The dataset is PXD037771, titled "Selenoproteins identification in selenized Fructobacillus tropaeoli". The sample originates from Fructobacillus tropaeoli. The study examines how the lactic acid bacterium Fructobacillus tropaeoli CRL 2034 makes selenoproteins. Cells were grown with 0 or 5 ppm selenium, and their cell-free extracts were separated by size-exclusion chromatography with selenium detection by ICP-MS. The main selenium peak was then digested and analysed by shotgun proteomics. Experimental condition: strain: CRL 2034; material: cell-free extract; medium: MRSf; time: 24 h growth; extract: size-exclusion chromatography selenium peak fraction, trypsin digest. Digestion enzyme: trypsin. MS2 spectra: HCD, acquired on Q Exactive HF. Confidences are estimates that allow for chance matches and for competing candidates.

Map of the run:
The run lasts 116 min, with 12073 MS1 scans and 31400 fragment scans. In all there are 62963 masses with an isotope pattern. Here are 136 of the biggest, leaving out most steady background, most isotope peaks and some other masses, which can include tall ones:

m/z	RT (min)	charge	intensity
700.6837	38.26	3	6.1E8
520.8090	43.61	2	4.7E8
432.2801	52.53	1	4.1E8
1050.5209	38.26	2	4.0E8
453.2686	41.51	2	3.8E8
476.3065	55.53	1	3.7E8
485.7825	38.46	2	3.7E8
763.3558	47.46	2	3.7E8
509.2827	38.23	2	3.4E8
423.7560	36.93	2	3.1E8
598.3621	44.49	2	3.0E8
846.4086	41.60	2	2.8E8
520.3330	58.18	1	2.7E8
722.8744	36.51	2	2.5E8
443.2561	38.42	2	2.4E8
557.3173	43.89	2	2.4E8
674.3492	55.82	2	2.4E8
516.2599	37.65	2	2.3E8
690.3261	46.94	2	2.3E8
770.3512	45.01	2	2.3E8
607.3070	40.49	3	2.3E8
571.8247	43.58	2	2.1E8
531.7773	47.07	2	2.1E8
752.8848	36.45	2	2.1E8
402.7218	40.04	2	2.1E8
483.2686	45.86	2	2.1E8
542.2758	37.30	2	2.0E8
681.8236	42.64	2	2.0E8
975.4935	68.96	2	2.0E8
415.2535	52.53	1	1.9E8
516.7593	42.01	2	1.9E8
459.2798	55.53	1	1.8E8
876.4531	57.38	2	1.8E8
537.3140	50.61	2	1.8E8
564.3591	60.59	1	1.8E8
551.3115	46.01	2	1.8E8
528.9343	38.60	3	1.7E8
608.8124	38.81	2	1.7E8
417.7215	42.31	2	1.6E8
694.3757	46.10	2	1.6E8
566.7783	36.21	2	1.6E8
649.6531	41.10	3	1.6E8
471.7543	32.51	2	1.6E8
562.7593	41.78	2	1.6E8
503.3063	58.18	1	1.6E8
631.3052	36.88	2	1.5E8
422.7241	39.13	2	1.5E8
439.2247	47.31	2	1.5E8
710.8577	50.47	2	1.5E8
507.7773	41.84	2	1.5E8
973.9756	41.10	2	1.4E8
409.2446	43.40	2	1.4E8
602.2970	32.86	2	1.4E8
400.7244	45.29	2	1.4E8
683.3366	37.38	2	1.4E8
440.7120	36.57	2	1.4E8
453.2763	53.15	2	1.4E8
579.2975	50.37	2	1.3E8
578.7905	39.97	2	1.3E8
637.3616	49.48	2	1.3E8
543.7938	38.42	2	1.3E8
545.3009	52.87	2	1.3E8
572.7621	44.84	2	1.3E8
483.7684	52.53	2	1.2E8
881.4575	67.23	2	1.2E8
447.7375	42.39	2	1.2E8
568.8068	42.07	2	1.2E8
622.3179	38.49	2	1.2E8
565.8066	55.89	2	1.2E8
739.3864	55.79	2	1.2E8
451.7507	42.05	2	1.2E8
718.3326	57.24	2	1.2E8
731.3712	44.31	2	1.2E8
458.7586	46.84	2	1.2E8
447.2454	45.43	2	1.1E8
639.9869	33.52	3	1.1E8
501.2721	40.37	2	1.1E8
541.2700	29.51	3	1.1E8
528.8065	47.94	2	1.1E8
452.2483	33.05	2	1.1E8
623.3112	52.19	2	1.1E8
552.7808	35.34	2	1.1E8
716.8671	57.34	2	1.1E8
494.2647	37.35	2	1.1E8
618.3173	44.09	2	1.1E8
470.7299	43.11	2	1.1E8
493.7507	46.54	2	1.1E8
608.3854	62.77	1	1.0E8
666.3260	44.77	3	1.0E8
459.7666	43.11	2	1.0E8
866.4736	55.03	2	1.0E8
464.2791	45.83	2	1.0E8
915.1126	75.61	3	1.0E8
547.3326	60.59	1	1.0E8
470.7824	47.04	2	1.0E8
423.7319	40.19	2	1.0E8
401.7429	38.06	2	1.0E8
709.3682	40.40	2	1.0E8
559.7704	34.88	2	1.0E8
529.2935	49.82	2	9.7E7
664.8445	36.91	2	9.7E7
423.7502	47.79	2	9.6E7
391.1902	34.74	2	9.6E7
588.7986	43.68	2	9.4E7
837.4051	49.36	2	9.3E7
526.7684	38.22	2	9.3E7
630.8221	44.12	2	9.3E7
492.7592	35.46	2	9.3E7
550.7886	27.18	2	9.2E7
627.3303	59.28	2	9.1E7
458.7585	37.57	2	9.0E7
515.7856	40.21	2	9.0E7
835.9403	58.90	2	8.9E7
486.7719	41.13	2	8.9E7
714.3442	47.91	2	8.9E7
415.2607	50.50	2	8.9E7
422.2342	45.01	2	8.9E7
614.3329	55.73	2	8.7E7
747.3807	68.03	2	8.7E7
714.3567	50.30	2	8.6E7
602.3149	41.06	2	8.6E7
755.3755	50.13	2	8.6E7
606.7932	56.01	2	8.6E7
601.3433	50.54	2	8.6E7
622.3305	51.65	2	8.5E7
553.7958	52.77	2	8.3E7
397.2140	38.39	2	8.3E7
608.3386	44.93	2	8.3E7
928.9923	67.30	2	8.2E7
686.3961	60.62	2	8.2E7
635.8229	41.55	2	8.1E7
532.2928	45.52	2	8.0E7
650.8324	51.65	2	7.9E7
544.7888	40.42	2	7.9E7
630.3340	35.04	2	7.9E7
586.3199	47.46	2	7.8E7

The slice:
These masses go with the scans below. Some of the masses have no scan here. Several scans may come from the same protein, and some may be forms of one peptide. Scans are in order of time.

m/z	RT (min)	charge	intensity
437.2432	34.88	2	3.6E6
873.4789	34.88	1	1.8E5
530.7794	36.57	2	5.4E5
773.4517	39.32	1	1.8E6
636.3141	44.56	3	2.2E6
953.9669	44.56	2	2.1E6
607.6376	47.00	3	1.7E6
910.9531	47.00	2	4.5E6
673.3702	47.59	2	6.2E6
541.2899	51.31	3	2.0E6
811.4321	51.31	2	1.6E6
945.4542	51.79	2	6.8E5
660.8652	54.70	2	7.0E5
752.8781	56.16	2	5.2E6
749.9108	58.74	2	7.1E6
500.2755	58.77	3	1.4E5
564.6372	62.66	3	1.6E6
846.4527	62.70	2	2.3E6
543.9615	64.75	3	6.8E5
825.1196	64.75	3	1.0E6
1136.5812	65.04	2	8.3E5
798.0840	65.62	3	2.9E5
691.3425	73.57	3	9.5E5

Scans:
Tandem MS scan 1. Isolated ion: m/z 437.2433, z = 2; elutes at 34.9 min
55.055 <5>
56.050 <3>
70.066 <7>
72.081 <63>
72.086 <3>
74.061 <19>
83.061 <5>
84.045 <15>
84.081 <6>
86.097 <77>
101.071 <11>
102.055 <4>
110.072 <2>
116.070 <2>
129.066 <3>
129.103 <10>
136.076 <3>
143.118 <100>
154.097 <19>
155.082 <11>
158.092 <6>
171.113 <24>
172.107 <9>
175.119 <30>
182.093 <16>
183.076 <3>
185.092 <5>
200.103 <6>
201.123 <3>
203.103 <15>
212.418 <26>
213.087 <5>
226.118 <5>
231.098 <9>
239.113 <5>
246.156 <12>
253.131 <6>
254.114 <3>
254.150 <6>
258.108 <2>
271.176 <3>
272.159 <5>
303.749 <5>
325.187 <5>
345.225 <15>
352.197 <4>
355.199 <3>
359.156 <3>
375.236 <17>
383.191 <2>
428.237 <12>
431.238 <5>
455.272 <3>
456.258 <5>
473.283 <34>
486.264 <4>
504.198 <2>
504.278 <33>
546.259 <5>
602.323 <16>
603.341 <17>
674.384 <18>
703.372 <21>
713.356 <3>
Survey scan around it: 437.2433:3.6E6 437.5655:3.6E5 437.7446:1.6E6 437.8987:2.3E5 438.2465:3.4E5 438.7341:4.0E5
Proposed peptides:
* QAAVESLR [90%]
Protein: Cell surface protein (FTRO_0010670, A0A3F3GY07)
Peaks accounted for: imm(V) at 72.081; imm(E-H2O) at 84.045; imm(L/I) at 86.097; a(1) at 101.071; imm(E) at 102.055; internal AV-CO at 143.118; y(1)-NH3 at 158.092; internal AV at 171.113; a(2) at 172.107; y(1) at 175.119; b(2)-H2O at 182.093; b(2)-NH3 at 183.076; b(2) at 200.103; internal SL at 201.123; b(3)-H2O at 253.131; b(3)-NH3 at 254.114; y(2)-NH3 at 271.176; b(4)-H2O at 352.197; y(3) at 375.236; parent-H2O^2 at 428.237; y(4)-H2O at 486.264; y(4) at 504.278; y(5) at 603.341; y(6) at 674.384

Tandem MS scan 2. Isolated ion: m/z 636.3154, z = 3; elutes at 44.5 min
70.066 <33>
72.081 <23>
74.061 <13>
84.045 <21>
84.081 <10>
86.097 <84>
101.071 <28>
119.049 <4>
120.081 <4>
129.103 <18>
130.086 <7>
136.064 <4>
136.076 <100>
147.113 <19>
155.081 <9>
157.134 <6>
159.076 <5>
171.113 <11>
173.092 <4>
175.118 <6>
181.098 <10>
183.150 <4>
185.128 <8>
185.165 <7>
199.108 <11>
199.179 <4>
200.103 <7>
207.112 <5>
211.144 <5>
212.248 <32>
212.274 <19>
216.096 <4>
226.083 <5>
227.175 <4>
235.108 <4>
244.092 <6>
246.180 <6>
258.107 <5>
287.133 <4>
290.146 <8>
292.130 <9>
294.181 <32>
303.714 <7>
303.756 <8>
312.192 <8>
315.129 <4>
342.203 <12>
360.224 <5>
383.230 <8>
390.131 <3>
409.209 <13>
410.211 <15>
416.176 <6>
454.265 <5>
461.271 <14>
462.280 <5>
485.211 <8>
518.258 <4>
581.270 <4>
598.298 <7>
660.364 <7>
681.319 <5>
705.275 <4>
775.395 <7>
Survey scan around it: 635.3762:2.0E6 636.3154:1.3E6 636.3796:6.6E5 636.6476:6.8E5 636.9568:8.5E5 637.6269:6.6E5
Proposed peptides:
* QNQNLATAYQDAQTNVK [99%]
Protein: Cell surface protein (FTRO_0010670, A0A3F3GY07)
Peaks accounted for: imm(V) at 72.081; y(1)^2 at 74.061; imm(Q-NH3) at 84.045; imm(K-NH3) at 84.081; imm(L/I) at 86.097; a(1) at 101.071; y(1)-H2O at 129.103; y(1)-NH3 at 130.086; imm(Y) at 136.076; y(1) at 147.113; internal AT-H2O at 155.081; internal LA-CO at 157.134; internal AT at 173.092; internal LA at 185.128; internal AQ at 200.103; internal AY-CO at 207.112; internal TN at 216.096; b(2)-NH3 at 226.083; internal AY at 235.108; internal QD at 244.092; y(2) at 246.180; internal YQ at 292.130; internal QDA at 315.129; y(3) at 360.224; y(4) at 461.271; b(4) at 485.211; b(5)-NH3 at 581.270; b(5) at 598.298; y(6) at 660.364; y(7) at 775.395
Likely interfering peptide: SAQEQADADLAQYGQDAK (3+, m/z 636.96): b(2) at 159.076; b(3) at 287.133; b(4) at 416.176; y(5) at 518.258; y(6) at 681.319

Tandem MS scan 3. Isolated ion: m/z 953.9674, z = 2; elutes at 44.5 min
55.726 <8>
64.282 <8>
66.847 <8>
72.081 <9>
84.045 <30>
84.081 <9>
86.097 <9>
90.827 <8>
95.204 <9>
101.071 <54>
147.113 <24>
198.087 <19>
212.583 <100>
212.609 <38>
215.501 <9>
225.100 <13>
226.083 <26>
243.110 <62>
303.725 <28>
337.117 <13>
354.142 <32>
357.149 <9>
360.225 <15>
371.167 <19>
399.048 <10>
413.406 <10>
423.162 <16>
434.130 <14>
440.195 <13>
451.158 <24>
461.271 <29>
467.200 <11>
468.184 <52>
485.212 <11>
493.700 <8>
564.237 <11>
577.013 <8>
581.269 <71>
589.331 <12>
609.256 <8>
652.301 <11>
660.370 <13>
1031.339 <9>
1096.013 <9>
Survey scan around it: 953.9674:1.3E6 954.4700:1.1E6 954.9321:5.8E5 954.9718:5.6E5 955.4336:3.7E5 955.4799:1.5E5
Same neutral mass as scan 2, at another charge and at about the same time. The peaks in common include scan 2's b(4), y(1), y(3), y(4) and y(6).
Proposed peptides:
* QNQNLATAYQDAQTNVK [99%]
Protein: Cell surface protein (FTRO_0010670, A0A3F3GY07)
Peaks accounted for: imm(V) at 72.081; imm(Q-NH3) at 84.045; imm(K-NH3) at 84.081; imm(L/I) at 86.097; a(1) at 101.071; y(1) at 147.113; b(2)-H2O at 225.100; b(2)-NH3 at 226.083; b(2) at 243.110; b(3)-NH3 at 354.142; y(3) at 360.225; b(3) at 371.167; y(4) at 461.271; b(4)-H2O at 467.200; b(4)-NH3 at 468.184; b(4) at 485.212; b(5)-NH3 at 581.269; y(5) at 589.331; b(6)-NH3 at 652.301; y(6) at 660.370

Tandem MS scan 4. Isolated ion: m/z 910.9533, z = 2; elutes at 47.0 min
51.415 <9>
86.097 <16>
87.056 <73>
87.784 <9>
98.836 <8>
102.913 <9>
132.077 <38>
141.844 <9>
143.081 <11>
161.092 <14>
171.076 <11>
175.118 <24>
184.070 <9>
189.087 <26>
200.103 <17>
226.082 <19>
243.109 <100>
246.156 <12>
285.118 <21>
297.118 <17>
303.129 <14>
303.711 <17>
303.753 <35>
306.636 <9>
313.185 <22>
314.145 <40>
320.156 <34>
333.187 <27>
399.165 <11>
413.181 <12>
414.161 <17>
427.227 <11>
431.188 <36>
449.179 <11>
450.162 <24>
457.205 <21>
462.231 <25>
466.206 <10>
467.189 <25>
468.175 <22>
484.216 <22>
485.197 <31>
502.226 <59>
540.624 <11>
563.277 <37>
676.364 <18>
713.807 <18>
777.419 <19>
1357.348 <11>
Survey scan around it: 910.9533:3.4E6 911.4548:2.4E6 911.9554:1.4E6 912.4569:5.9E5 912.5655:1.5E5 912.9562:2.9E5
Proposed peptides:
* STNQAITNDVTLTESAR [99%]
Protein: Cell surface protein (FTRO_0010670, A0A3F3GY07)
Peaks accounted for: imm(L/I) at 86.097; imm(N) at 87.056; a(2) at 161.092; b(2)-H2O at 171.076; y(1) at 175.118; b(2) at 189.087; internal QA at 200.103; internal NQ at 243.109; y(2) at 246.156; b(3)-H2O at 285.118; b(3) at 303.129; internal QAI at 313.185; internal NQA at 314.145; y(3) at 333.187; b(4)-H2O at 413.181; b(4)-NH3 at 414.161; internal NQAI at 427.227; b(4) at 431.188; y(4) at 462.231; b(5)-H2O at 484.216; b(5)-NH3 at 485.197; b(5) at 502.226; y(5) at 563.277; y(6) at 676.364; y(7) at 777.419

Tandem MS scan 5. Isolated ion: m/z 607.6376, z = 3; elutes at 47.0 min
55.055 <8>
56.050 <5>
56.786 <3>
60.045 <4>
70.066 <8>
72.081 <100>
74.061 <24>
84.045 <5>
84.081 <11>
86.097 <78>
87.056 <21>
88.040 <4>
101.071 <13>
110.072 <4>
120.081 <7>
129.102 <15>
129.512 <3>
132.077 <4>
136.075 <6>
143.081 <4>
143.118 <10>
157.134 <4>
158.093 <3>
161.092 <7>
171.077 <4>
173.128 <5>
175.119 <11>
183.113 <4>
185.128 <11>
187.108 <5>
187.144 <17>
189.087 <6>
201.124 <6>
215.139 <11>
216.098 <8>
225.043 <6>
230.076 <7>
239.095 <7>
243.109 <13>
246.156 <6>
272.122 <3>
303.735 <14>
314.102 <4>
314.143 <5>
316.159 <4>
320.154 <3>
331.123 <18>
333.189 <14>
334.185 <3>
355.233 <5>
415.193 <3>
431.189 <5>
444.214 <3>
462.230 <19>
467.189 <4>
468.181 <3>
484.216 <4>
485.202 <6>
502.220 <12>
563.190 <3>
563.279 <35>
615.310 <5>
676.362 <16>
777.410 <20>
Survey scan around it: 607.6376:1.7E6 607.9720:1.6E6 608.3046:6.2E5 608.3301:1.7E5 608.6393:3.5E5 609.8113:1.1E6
Same neutral mass as scan 4, at another charge and at about the same time. Recurring here: that scan's b(5), y(1), y(2), y(3), y(4), y(5), y(6) and y(7).
Proposed peptides:
* STNQAITNDVTLTESAR [99%]
Protein: Cell surface protein (FTRO_0010670, A0A3F3GY07)
Peaks accounted for: a(1) at 60.045; imm(V) at 72.081; imm(T) at 74.061; imm(E-H2O) at 84.045; imm(L/I) at 86.097; imm(N) at 87.056; imm(D) at 88.040; imm(Q) at 101.071; internal AI-CO at 157.134; y(1)-NH3 at 158.093; a(2) at 161.092; b(2)-H2O at 171.077; internal VT-CO at 173.128; y(1) at 175.119; internal VT-H2O at 183.113; internal AI at 185.128; internal IT-CO at 187.144; b(2) at 189.087; internal VT at 201.124; internal IT at 215.139; internal TN at 216.098; internal ND at 230.076; internal NQ at 243.109; y(2) at 246.156; internal NQA at 314.143; y(3)-NH3 at 316.159; internal TND at 331.123; y(3) at 333.189; internal TNQA at 415.193; b(4) at 431.189; y(4) at 462.230; b(5)-H2O at 484.216; b(5)-NH3 at 485.202; b(5) at 502.220; y(5) at 563.279; b(6) at 615.310; y(6) at 676.362; y(7) at 777.410

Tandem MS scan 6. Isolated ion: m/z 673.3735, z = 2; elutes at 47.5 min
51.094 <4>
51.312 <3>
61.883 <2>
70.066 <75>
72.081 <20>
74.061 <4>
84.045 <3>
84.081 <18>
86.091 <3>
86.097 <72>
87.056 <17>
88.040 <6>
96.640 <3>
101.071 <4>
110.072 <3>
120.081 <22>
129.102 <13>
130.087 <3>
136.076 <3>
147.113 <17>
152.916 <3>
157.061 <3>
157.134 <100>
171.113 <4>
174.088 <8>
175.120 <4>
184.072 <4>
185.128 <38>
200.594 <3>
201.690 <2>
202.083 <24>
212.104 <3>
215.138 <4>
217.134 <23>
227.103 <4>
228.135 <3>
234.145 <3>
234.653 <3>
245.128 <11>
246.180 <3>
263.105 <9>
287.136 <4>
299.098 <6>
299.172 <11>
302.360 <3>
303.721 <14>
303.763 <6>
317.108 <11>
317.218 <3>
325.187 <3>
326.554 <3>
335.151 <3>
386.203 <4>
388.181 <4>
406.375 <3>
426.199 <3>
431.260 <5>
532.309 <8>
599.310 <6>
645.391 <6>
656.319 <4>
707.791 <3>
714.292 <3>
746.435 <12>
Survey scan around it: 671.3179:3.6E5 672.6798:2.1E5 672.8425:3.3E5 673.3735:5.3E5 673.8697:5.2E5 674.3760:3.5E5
Proposed peptides:
* AINSDVTLTNAVK [90%]
Protein: Cell surface protein (FTRO_0010670, A0A3F3GY07)
Peaks accounted for: imm(V) at 72.081; imm(T) at 74.061; imm(K-NH3) at 84.081; imm(L/I) at 86.097; imm(N) at 87.056; imm(D) at 88.040; y(1)-H2O at 129.102; y(1)-NH3 at 130.087; y(1) at 147.113; a(2) at 157.134; internal AV at 171.113; internal NS-CO at 174.088; internal NS-H2O at 184.072; b(2) at 185.128; internal NS at 202.083; internal TL at 215.138; internal IN at 228.135; y(2) at 246.180; internal TNA at 287.136; internal NSD-H2O at 299.098; b(3) at 299.172; internal NSD at 317.108; y(3) at 317.218; b(4) at 386.203; y(4) at 431.260; y(5) at 532.309; y(6) at 645.391; y(7) at 746.435

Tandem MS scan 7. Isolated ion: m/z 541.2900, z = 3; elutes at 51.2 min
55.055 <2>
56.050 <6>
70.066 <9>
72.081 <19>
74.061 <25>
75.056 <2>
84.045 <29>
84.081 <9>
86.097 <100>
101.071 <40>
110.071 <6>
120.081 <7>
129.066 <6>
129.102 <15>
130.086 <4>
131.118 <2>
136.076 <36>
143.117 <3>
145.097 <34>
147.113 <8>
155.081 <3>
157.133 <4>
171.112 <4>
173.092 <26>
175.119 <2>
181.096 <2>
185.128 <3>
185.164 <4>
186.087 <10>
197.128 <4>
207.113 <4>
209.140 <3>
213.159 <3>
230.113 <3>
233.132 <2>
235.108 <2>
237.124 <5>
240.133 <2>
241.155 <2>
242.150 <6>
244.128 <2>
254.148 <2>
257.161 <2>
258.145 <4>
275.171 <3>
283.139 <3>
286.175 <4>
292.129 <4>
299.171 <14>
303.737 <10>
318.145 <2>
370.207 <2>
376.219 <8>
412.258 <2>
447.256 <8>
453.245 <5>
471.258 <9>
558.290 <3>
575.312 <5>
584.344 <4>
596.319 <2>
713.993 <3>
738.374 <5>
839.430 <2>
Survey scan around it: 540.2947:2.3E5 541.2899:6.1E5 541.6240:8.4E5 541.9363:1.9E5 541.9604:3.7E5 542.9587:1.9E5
Proposed peptides:
* TALGQLQATYQATQK [99%]
Protein: Cell surface protein (FTRO_0010670, A0A3F3GY07)
Peaks accounted for: y(1)^2 at 74.061; imm(Q-NH3) at 84.045; imm(K-NH3) at 84.081; imm(L/I) at 86.097; imm(Q) at 101.071; y(1)-H2O at 129.102; y(1)-NH3 at 130.086; imm(Y) at 136.076; internal LG-CO at 143.117; a(2) at 145.097; y(1) at 147.113; b(2)-H2O at 155.081; internal AL-CO at 157.133; internal LG at 171.112; b(2) at 173.092; internal AL at 185.128; internal GQ at 186.087; internal TQ at 230.113; internal QL at 242.150; y(2)-H2O at 257.161; y(2)-NH3 at 258.145; y(2) at 275.171; b(3) at 286.175; internal YQ at 292.129; internal LGQ at 299.171; internal QLQ at 370.207; y(3) at 376.219; internal LGQL at 412.258; y(4) at 447.256; b(5)-H2O at 453.245; b(5) at 471.258; y(5)-NH3 at 558.290; y(5) at 575.312; b(6) at 584.344; y(6) at 738.374; y(7) at 839.430

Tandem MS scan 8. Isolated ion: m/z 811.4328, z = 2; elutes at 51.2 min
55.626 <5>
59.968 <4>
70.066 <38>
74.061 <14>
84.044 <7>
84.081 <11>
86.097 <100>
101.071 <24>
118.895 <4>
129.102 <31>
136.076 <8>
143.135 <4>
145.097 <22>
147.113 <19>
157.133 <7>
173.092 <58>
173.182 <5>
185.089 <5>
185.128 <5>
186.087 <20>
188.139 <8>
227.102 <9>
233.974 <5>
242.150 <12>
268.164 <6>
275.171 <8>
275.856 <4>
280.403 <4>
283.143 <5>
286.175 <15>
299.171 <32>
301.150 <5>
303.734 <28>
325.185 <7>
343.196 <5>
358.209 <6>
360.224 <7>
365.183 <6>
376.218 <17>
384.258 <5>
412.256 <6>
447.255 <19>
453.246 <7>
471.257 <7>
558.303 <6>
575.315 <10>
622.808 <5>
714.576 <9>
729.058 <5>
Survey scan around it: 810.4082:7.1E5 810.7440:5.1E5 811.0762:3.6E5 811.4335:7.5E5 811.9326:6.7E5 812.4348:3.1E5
Same neutral mass as scan 7, at another charge and at about the same time. The peaks in common include that scan's b(2), b(3), b(5), y(1), y(2), y(3), y(4) and y(5).
Proposed peptides:
* TALGQLQATYQATQK [99%]
Protein: Cell surface protein (FTRO_0010670, A0A3F3GY07)
Peaks accounted for: a(1) at 74.061; imm(Q-NH3) at 84.044; imm(K-NH3) at 84.081; imm(L/I) at 86.097; imm(Q) at 101.071; y(1)-H2O at 129.102; imm(Y) at 136.076; a(2) at 145.097; y(1) at 147.113; internal AL-CO at 157.133; b(2) at 173.092; internal AL at 185.128; internal GQ at 186.087; internal QL at 242.150; b(3)-H2O at 268.164; y(2) at 275.171; b(3) at 286.175; internal LGQ at 299.171; internal QAT at 301.150; b(4)-H2O at 325.185; b(4) at 343.196; y(3)-H2O at 358.209; y(3) at 376.218; internal LGQL at 412.256; y(4) at 447.255; b(5)-H2O at 453.246; b(5) at 471.257; y(5) at 575.315

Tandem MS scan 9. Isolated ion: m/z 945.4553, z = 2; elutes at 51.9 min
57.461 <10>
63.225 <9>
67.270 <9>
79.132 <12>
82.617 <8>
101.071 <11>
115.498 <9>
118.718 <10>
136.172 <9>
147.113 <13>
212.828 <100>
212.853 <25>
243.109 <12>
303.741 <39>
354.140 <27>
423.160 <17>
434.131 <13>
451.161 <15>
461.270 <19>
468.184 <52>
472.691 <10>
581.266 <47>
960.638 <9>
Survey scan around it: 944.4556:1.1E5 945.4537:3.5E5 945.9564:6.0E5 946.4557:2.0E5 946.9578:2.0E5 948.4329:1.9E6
Compared with scan 3, the neutral mass is about 17.02 Da lighter. The peaks in common include that scan's y(1) and y(4). Shifted by that mass: scan 3's b(3) to 354.140, b(4) to 468.184.
Proposed peptides:
* (pyro)-QNQNLATAYQDAQTNVK [90%]
Protein: Cell surface protein (FTRO_0010670, A0A3F3GY07)
Peaks accounted for: imm(Q) at 101.071; y(1) at 147.113; b(3) at 354.140; b(4)-NH3 at 451.161; y(4) at 461.270; b(4) at 468.184; b(5) at 581.266

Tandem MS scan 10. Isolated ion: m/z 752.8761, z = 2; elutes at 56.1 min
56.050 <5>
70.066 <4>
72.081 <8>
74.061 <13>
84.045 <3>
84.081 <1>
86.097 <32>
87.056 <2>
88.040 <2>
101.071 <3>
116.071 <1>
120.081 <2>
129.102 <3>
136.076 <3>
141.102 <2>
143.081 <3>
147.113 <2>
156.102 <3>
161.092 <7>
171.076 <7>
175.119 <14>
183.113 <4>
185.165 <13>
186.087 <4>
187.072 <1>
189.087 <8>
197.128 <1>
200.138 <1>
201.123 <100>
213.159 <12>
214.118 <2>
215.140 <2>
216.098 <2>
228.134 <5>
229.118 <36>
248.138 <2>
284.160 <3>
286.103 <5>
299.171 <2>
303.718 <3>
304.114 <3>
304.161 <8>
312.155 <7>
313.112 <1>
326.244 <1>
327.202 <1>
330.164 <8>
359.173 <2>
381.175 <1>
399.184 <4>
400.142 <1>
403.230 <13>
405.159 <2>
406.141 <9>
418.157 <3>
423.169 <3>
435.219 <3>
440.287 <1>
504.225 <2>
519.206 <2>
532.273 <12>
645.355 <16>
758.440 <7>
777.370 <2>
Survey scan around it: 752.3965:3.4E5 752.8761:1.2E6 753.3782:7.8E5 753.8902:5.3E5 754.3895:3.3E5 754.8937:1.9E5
Proposed peptides:
* DITSDNTLIEVER [99%]
Protein: Cell surface protein (FTRO_0010670, A0A3F3GY07)
Peaks accounted for: imm(V) at 72.081; imm(T) at 74.061; imm(E-H2O) at 84.045; imm(L/I) at 86.097; imm(N) at 87.056; a(1) at 88.040; internal TS-CO at 161.092; internal TS-H2O at 171.076; y(1) at 175.119; internal TS at 189.087; internal IT-H2O at 197.128; a(2) at 201.123; internal IT at 215.140; internal NT at 216.098; b(2) at 229.118; internal TSD-H2O at 286.103; internal TSD at 304.114; y(2) at 304.161; b(3)-H2O at 312.155; b(3) at 330.164; b(4)-H2O at 399.184; y(3) at 403.230; internal TSDN at 418.157; y(4) at 532.273; y(5) at 645.355; y(6) at 758.440

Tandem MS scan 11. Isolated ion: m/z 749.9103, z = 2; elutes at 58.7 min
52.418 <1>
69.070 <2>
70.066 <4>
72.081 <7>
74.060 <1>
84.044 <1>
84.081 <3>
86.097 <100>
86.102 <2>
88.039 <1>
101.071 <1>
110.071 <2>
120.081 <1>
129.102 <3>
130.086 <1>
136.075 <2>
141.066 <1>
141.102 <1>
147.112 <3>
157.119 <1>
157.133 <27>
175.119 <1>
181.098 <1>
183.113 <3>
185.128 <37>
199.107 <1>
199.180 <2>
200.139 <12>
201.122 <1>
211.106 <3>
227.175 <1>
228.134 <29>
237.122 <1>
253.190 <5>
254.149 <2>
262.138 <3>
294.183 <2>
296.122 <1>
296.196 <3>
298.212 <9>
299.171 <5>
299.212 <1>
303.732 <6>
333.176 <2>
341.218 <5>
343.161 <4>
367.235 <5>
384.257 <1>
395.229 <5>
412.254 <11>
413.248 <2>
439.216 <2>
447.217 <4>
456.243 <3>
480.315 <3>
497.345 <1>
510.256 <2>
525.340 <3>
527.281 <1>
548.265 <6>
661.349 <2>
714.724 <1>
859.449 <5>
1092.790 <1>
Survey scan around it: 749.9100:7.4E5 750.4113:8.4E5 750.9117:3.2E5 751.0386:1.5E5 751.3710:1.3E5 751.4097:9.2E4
Proposed peptides:
* ALINIDPTLTNADK [99%]
Protein: Cell surface protein (FTRO_0010670, A0A3F3GY07)
Peaks accounted for: imm(P) at 70.066; imm(T) at 74.060; imm(K-NH3) at 84.081; imm(L/I) at 86.097; imm(D) at 88.039; y(1)-H2O at 129.102; y(1)-NH3 at 130.086; y(1) at 147.112; a(2) at 157.133; internal PT-H2O at 181.098; b(2) at 185.128; internal PT at 199.107; internal LI-CO at 199.180; internal IN-CO at 200.139; internal LI at 227.175; internal IN at 228.134; y(2) at 262.138; b(3) at 298.212; y(3) at 333.176; internal LIN at 341.218; internal NID at 343.161; a(4) at 384.257; b(4)-NH3 at 395.229; b(4) at 412.254; y(4) at 447.217; internal INID at 456.243; a(5) at 497.345; b(5) at 525.340; internal PTLTN at 527.281; y(5) at 548.265; y(6) at 661.349; y(8) at 859.449

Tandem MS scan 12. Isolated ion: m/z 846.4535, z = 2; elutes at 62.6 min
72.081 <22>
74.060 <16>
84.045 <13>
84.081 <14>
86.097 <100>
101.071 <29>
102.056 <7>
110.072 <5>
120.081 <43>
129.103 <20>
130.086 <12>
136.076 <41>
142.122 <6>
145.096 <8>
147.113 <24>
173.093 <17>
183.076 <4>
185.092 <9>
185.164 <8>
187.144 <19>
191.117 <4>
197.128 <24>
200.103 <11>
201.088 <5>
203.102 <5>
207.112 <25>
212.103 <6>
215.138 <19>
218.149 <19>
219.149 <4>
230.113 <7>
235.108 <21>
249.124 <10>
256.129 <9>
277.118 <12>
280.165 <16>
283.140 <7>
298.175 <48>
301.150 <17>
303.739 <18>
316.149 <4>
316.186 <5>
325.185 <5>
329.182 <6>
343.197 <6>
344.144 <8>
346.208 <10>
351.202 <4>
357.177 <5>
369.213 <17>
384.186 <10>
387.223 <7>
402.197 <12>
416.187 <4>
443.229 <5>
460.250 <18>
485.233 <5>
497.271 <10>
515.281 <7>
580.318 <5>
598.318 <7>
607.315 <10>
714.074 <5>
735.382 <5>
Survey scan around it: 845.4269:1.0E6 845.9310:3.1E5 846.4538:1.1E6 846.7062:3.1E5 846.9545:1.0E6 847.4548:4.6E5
Proposed peptides:
* LTTAQTILDQFNQAK [99%]
Protein: Cell surface protein (FTRO_0010670, A0A3F3GY07)
Peaks accounted for: imm(T) at 74.060; imm(Q-NH3) at 84.045; imm(K-NH3) at 84.081; imm(L/I) at 86.097; imm(Q) at 101.071; imm(F) at 120.081; y(1)-H2O at 129.103; y(1)-NH3 at 130.086; internal TA-CO at 145.096; y(1) at 147.113; internal TA at 173.093; internal TT-H2O at 185.092; a(2) at 187.144; b(2)-H2O at 197.128; internal AQ at 200.103; internal TT at 203.102; internal QT-H2O at 212.103; b(2) at 215.138; y(2) at 218.149; internal QT at 230.113; internal TAQ-H2O at 283.140; b(3)-H2O at 298.175; internal TAQ at 301.150; b(3) at 316.186; internal QTI-H2O at 325.185; y(3)-NH3 at 329.182; internal QTI at 343.197; y(3) at 346.208; internal LDQ at 357.177; b(4)-H2O at 369.213; b(4) at 387.223; internal TTAQ at 402.197; y(4)-NH3 at 443.229; y(4) at 460.250; b(5)-H2O at 497.271; b(5) at 515.281; b(6)-H2O at 598.318; y(5) at 607.315; y(6) at 735.382

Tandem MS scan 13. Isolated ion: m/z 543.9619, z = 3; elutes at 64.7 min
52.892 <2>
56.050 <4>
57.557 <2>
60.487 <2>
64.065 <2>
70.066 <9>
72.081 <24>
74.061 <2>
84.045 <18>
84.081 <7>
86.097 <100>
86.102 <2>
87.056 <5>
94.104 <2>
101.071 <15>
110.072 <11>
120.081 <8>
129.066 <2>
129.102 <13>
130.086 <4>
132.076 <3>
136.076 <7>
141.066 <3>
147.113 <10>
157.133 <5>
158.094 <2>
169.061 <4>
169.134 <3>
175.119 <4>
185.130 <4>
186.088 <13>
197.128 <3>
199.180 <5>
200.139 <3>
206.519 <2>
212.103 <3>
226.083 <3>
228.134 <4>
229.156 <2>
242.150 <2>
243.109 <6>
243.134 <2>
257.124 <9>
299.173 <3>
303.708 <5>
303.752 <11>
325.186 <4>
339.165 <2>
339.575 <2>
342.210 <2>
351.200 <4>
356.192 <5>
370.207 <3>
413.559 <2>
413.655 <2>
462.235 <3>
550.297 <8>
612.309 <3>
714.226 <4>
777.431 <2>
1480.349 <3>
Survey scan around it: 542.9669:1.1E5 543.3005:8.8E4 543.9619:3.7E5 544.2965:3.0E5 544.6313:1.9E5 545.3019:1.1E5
Proposed peptides:
* ANALNQLQNLAQGFK [99%]
Protein: Cell surface protein (FTRO_0010670, A0A3F3GY07)
Peaks accounted for: y(1)^2 at 74.061; imm(Q-NH3) at 84.045; imm(K-NH3) at 84.081; imm(L/I) at 86.097; imm(N) at 87.056; imm(Q) at 101.071; imm(F) at 120.081; y(1)-H2O at 129.102; y(1)-NH3 at 130.086; y(1) at 147.113; internal AL-CO at 157.133; a(2) at 158.094; b(2)-NH3 at 169.061; internal AL at 185.130; b(2) at 186.088; internal LN-CO at 200.139; internal LN at 228.134; internal QL at 242.150; internal NQ at 243.109; b(3) at 257.124; internal NAL at 299.173; y(3) at 351.200; internal LNQ at 356.192; b(4) at 370.207; y(4)-NH3 at 462.235; y(5) at 550.297; b(6) at 612.309; y(7) at 777.431

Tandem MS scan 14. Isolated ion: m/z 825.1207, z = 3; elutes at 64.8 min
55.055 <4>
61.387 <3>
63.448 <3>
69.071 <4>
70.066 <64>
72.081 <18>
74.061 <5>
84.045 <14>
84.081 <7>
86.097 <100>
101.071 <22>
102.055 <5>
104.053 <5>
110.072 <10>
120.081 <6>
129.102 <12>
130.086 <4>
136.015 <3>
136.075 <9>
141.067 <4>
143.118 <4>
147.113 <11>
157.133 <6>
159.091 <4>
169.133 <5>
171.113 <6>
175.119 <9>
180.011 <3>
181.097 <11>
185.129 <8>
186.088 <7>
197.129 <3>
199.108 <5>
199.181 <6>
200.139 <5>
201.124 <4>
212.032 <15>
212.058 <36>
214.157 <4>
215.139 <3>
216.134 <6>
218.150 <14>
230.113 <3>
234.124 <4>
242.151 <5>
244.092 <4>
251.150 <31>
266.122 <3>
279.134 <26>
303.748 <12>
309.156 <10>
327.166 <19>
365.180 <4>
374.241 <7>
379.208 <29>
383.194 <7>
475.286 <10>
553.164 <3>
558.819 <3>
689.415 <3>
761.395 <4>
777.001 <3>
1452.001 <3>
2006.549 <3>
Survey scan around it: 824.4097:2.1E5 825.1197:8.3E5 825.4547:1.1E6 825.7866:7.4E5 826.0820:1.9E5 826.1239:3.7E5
Proposed peptides:
* LHQPGLDLPTQIANASQTLTGVAK [90%]
Protein: Cell surface protein (FTRO_0010670, A0A3F3GY07)
Peaks accounted for: imm(P) at 70.066; imm(V) at 72.081; y(1)^2 at 74.061; imm(Q-NH3) at 84.045; imm(K-NH3) at 84.081; imm(L/I) at 86.097; imm(Q) at 101.071; imm(H) at 110.072; y(1)-H2O at 129.102; y(1)-NH3 at 130.086; internal GL-CO at 143.118; y(1) at 147.113; internal IA-CO at 157.133; internal GL at 171.113; internal PT-H2O at 181.097; internal IA at 185.129; internal AN at 186.088; internal TL-H2O at 197.129; internal PT at 199.108; y(2)-H2O at 200.139; y(2)-NH3 at 201.124; internal QI-CO at 214.157; internal TL at 215.139; y(2) at 218.150; internal TQ at 230.113; internal QI at 242.151; b(2) at 251.150; internal PTQ-H2O at 309.156; internal PTQ at 327.166; y(4) at 374.241; b(3) at 379.208; internal PGLD at 383.194; y(5) at 475.286; y(7) at 689.415; b(7) at 761.395

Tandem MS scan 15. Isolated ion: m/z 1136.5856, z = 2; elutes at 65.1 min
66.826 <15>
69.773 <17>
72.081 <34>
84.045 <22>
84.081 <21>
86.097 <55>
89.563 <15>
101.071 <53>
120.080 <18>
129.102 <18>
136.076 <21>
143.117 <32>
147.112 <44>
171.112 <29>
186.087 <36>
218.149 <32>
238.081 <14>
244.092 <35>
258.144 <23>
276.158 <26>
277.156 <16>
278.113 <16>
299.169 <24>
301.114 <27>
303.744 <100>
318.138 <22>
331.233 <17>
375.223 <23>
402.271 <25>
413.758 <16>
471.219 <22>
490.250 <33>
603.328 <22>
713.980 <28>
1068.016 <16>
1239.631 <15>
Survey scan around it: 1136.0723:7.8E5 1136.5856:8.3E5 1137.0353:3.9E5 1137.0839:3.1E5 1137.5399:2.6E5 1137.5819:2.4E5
Proposed peptides:
* AVQDGLENDIQGDVTLLDVEK at M+1 [85%]
Protein: Cell surface protein (FTRO_0010670, A0A3F3GY07)
Peaks accounted for: imm(V) at 72.081; imm(E-H2O) at 84.045; imm(K-NH3) at 84.081; imm(L/I) at 86.097; imm(Q) at 101.071; y(1)-H2O at 129.102; a(2) at 143.117; y(1) at 147.112; b(2) at 171.112; y(2)-H2O at 258.144; y(2) at 276.158; b(3) at 299.169; internal QDG at 301.114; y(3) at 375.223; b(5) at 471.219; y(4) at 490.250; y(5) at 603.328

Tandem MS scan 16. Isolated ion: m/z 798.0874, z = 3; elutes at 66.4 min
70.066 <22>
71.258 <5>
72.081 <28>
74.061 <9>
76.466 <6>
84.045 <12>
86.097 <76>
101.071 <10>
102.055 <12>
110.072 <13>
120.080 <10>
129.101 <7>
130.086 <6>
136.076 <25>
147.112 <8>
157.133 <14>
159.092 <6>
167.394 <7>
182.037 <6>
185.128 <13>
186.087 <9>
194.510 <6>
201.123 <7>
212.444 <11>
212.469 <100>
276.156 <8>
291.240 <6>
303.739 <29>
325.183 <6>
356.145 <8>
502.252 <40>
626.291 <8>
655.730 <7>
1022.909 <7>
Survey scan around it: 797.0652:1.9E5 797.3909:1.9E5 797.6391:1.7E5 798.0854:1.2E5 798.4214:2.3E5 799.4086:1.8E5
Proposed peptides: unassigned

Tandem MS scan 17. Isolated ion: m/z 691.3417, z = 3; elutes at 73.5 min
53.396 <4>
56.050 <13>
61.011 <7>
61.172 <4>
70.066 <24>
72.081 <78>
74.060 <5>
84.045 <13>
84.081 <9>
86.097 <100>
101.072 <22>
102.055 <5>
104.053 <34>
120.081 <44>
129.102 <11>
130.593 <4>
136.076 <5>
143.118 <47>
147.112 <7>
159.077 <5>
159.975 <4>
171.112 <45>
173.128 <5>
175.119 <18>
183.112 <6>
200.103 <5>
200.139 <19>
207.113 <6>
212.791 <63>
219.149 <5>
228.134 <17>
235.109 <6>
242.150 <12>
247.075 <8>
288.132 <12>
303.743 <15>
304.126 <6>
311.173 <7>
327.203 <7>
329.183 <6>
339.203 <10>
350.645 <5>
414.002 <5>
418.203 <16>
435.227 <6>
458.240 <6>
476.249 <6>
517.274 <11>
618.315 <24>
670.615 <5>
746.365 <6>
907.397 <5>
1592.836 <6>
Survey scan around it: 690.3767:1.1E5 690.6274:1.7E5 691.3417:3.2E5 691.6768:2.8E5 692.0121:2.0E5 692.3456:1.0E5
Proposed peptides:
* AVASFVSSFLMDAQTVQDR [99%]
Protein: Cell surface protein (FTRO_0010670, A0A3F3GY07)
Peaks accounted for: imm(V) at 72.081; imm(T) at 74.060; imm(Q-NH3) at 84.045; imm(L/I) at 86.097; imm(Q) at 101.072; imm(M) at 104.053; imm(F) at 120.081; a(2) at 143.118; internal AS at 159.077; b(2) at 171.112; y(1) at 175.119; internal AQ at 200.103; internal VQ-CO at 200.139; internal SF-CO at 207.113; internal VQ at 228.134; internal SF at 235.109; b(3) at 242.150; internal MD at 247.075; b(4)-H2O at 311.173; b(4) at 329.183; y(3) at 418.203; b(5)-H2O at 458.240; b(5) at 476.249; y(4) at 517.274; y(5) at 618.315

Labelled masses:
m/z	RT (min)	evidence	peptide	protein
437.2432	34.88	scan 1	QAAVESLR	Cell surface protein (A0A3F3GY07)
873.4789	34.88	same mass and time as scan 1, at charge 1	QAAVESLR	Cell surface protein (A0A3F3GY07)
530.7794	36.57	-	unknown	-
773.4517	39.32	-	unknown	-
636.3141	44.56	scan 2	QNQNLATAYQDAQTNVK	Cell surface protein (A0A3F3GY07)
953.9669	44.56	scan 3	QNQNLATAYQDAQTNVK	Cell surface protein (A0A3F3GY07)
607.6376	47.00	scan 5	STNQAITNDVTLTESAR	Cell surface protein (A0A3F3GY07)
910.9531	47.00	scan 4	STNQAITNDVTLTESAR	Cell surface protein (A0A3F3GY07)
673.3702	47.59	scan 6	AINSDVTLTNAVK	Cell surface protein (A0A3F3GY07)
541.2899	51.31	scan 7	TALGQLQATYQATQK	Cell surface protein (A0A3F3GY07)
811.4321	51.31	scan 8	TALGQLQATYQATQK	Cell surface protein (A0A3F3GY07)
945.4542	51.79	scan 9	(pyro)-QNQNLATAYQDAQTNVK	Cell surface protein (A0A3F3GY07)
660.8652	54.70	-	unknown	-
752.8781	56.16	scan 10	DITSDNTLIEVER	Cell surface protein (A0A3F3GY07)
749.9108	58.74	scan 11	ALINIDPTLTNADK	Cell surface protein (A0A3F3GY07)
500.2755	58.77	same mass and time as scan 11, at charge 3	ALINIDPTLTNADK	Cell surface protein (A0A3F3GY07)
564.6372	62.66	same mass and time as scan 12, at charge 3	LTTAQTILDQFNQAK	Cell surface protein (A0A3F3GY07)
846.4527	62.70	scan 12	LTTAQTILDQFNQAK	Cell surface protein (A0A3F3GY07)
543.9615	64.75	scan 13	ANALNQLQNLAQGFK	Cell surface protein (A0A3F3GY07)
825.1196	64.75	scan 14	LHQPGLDLPTQIANASQTLTGVAK	Cell surface protein (A0A3F3GY07)
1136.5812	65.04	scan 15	AVQDGLENDIQGDVTLLDVEK at M+1	Cell surface protein (A0A3F3GY07)
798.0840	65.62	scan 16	unknown	-
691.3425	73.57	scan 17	AVASFVSSFLMDAQTVQDR	Cell surface protein (A0A3F3GY07)

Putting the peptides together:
- Scans 1, 2, 3, 4, 5, 6, 7, 8, 9, 10, 11, 12, 13, 14, 15 and 17: 12 peptides of Cell surface protein (FTRO_0010670, A0A3F3GY07). These scans cover residues 193-213, 234-248, 498-538, 592-619, 998-1005, 1112-1128, 1162-1190, 1287-1305 and 1344-1356 of its 1409 residues.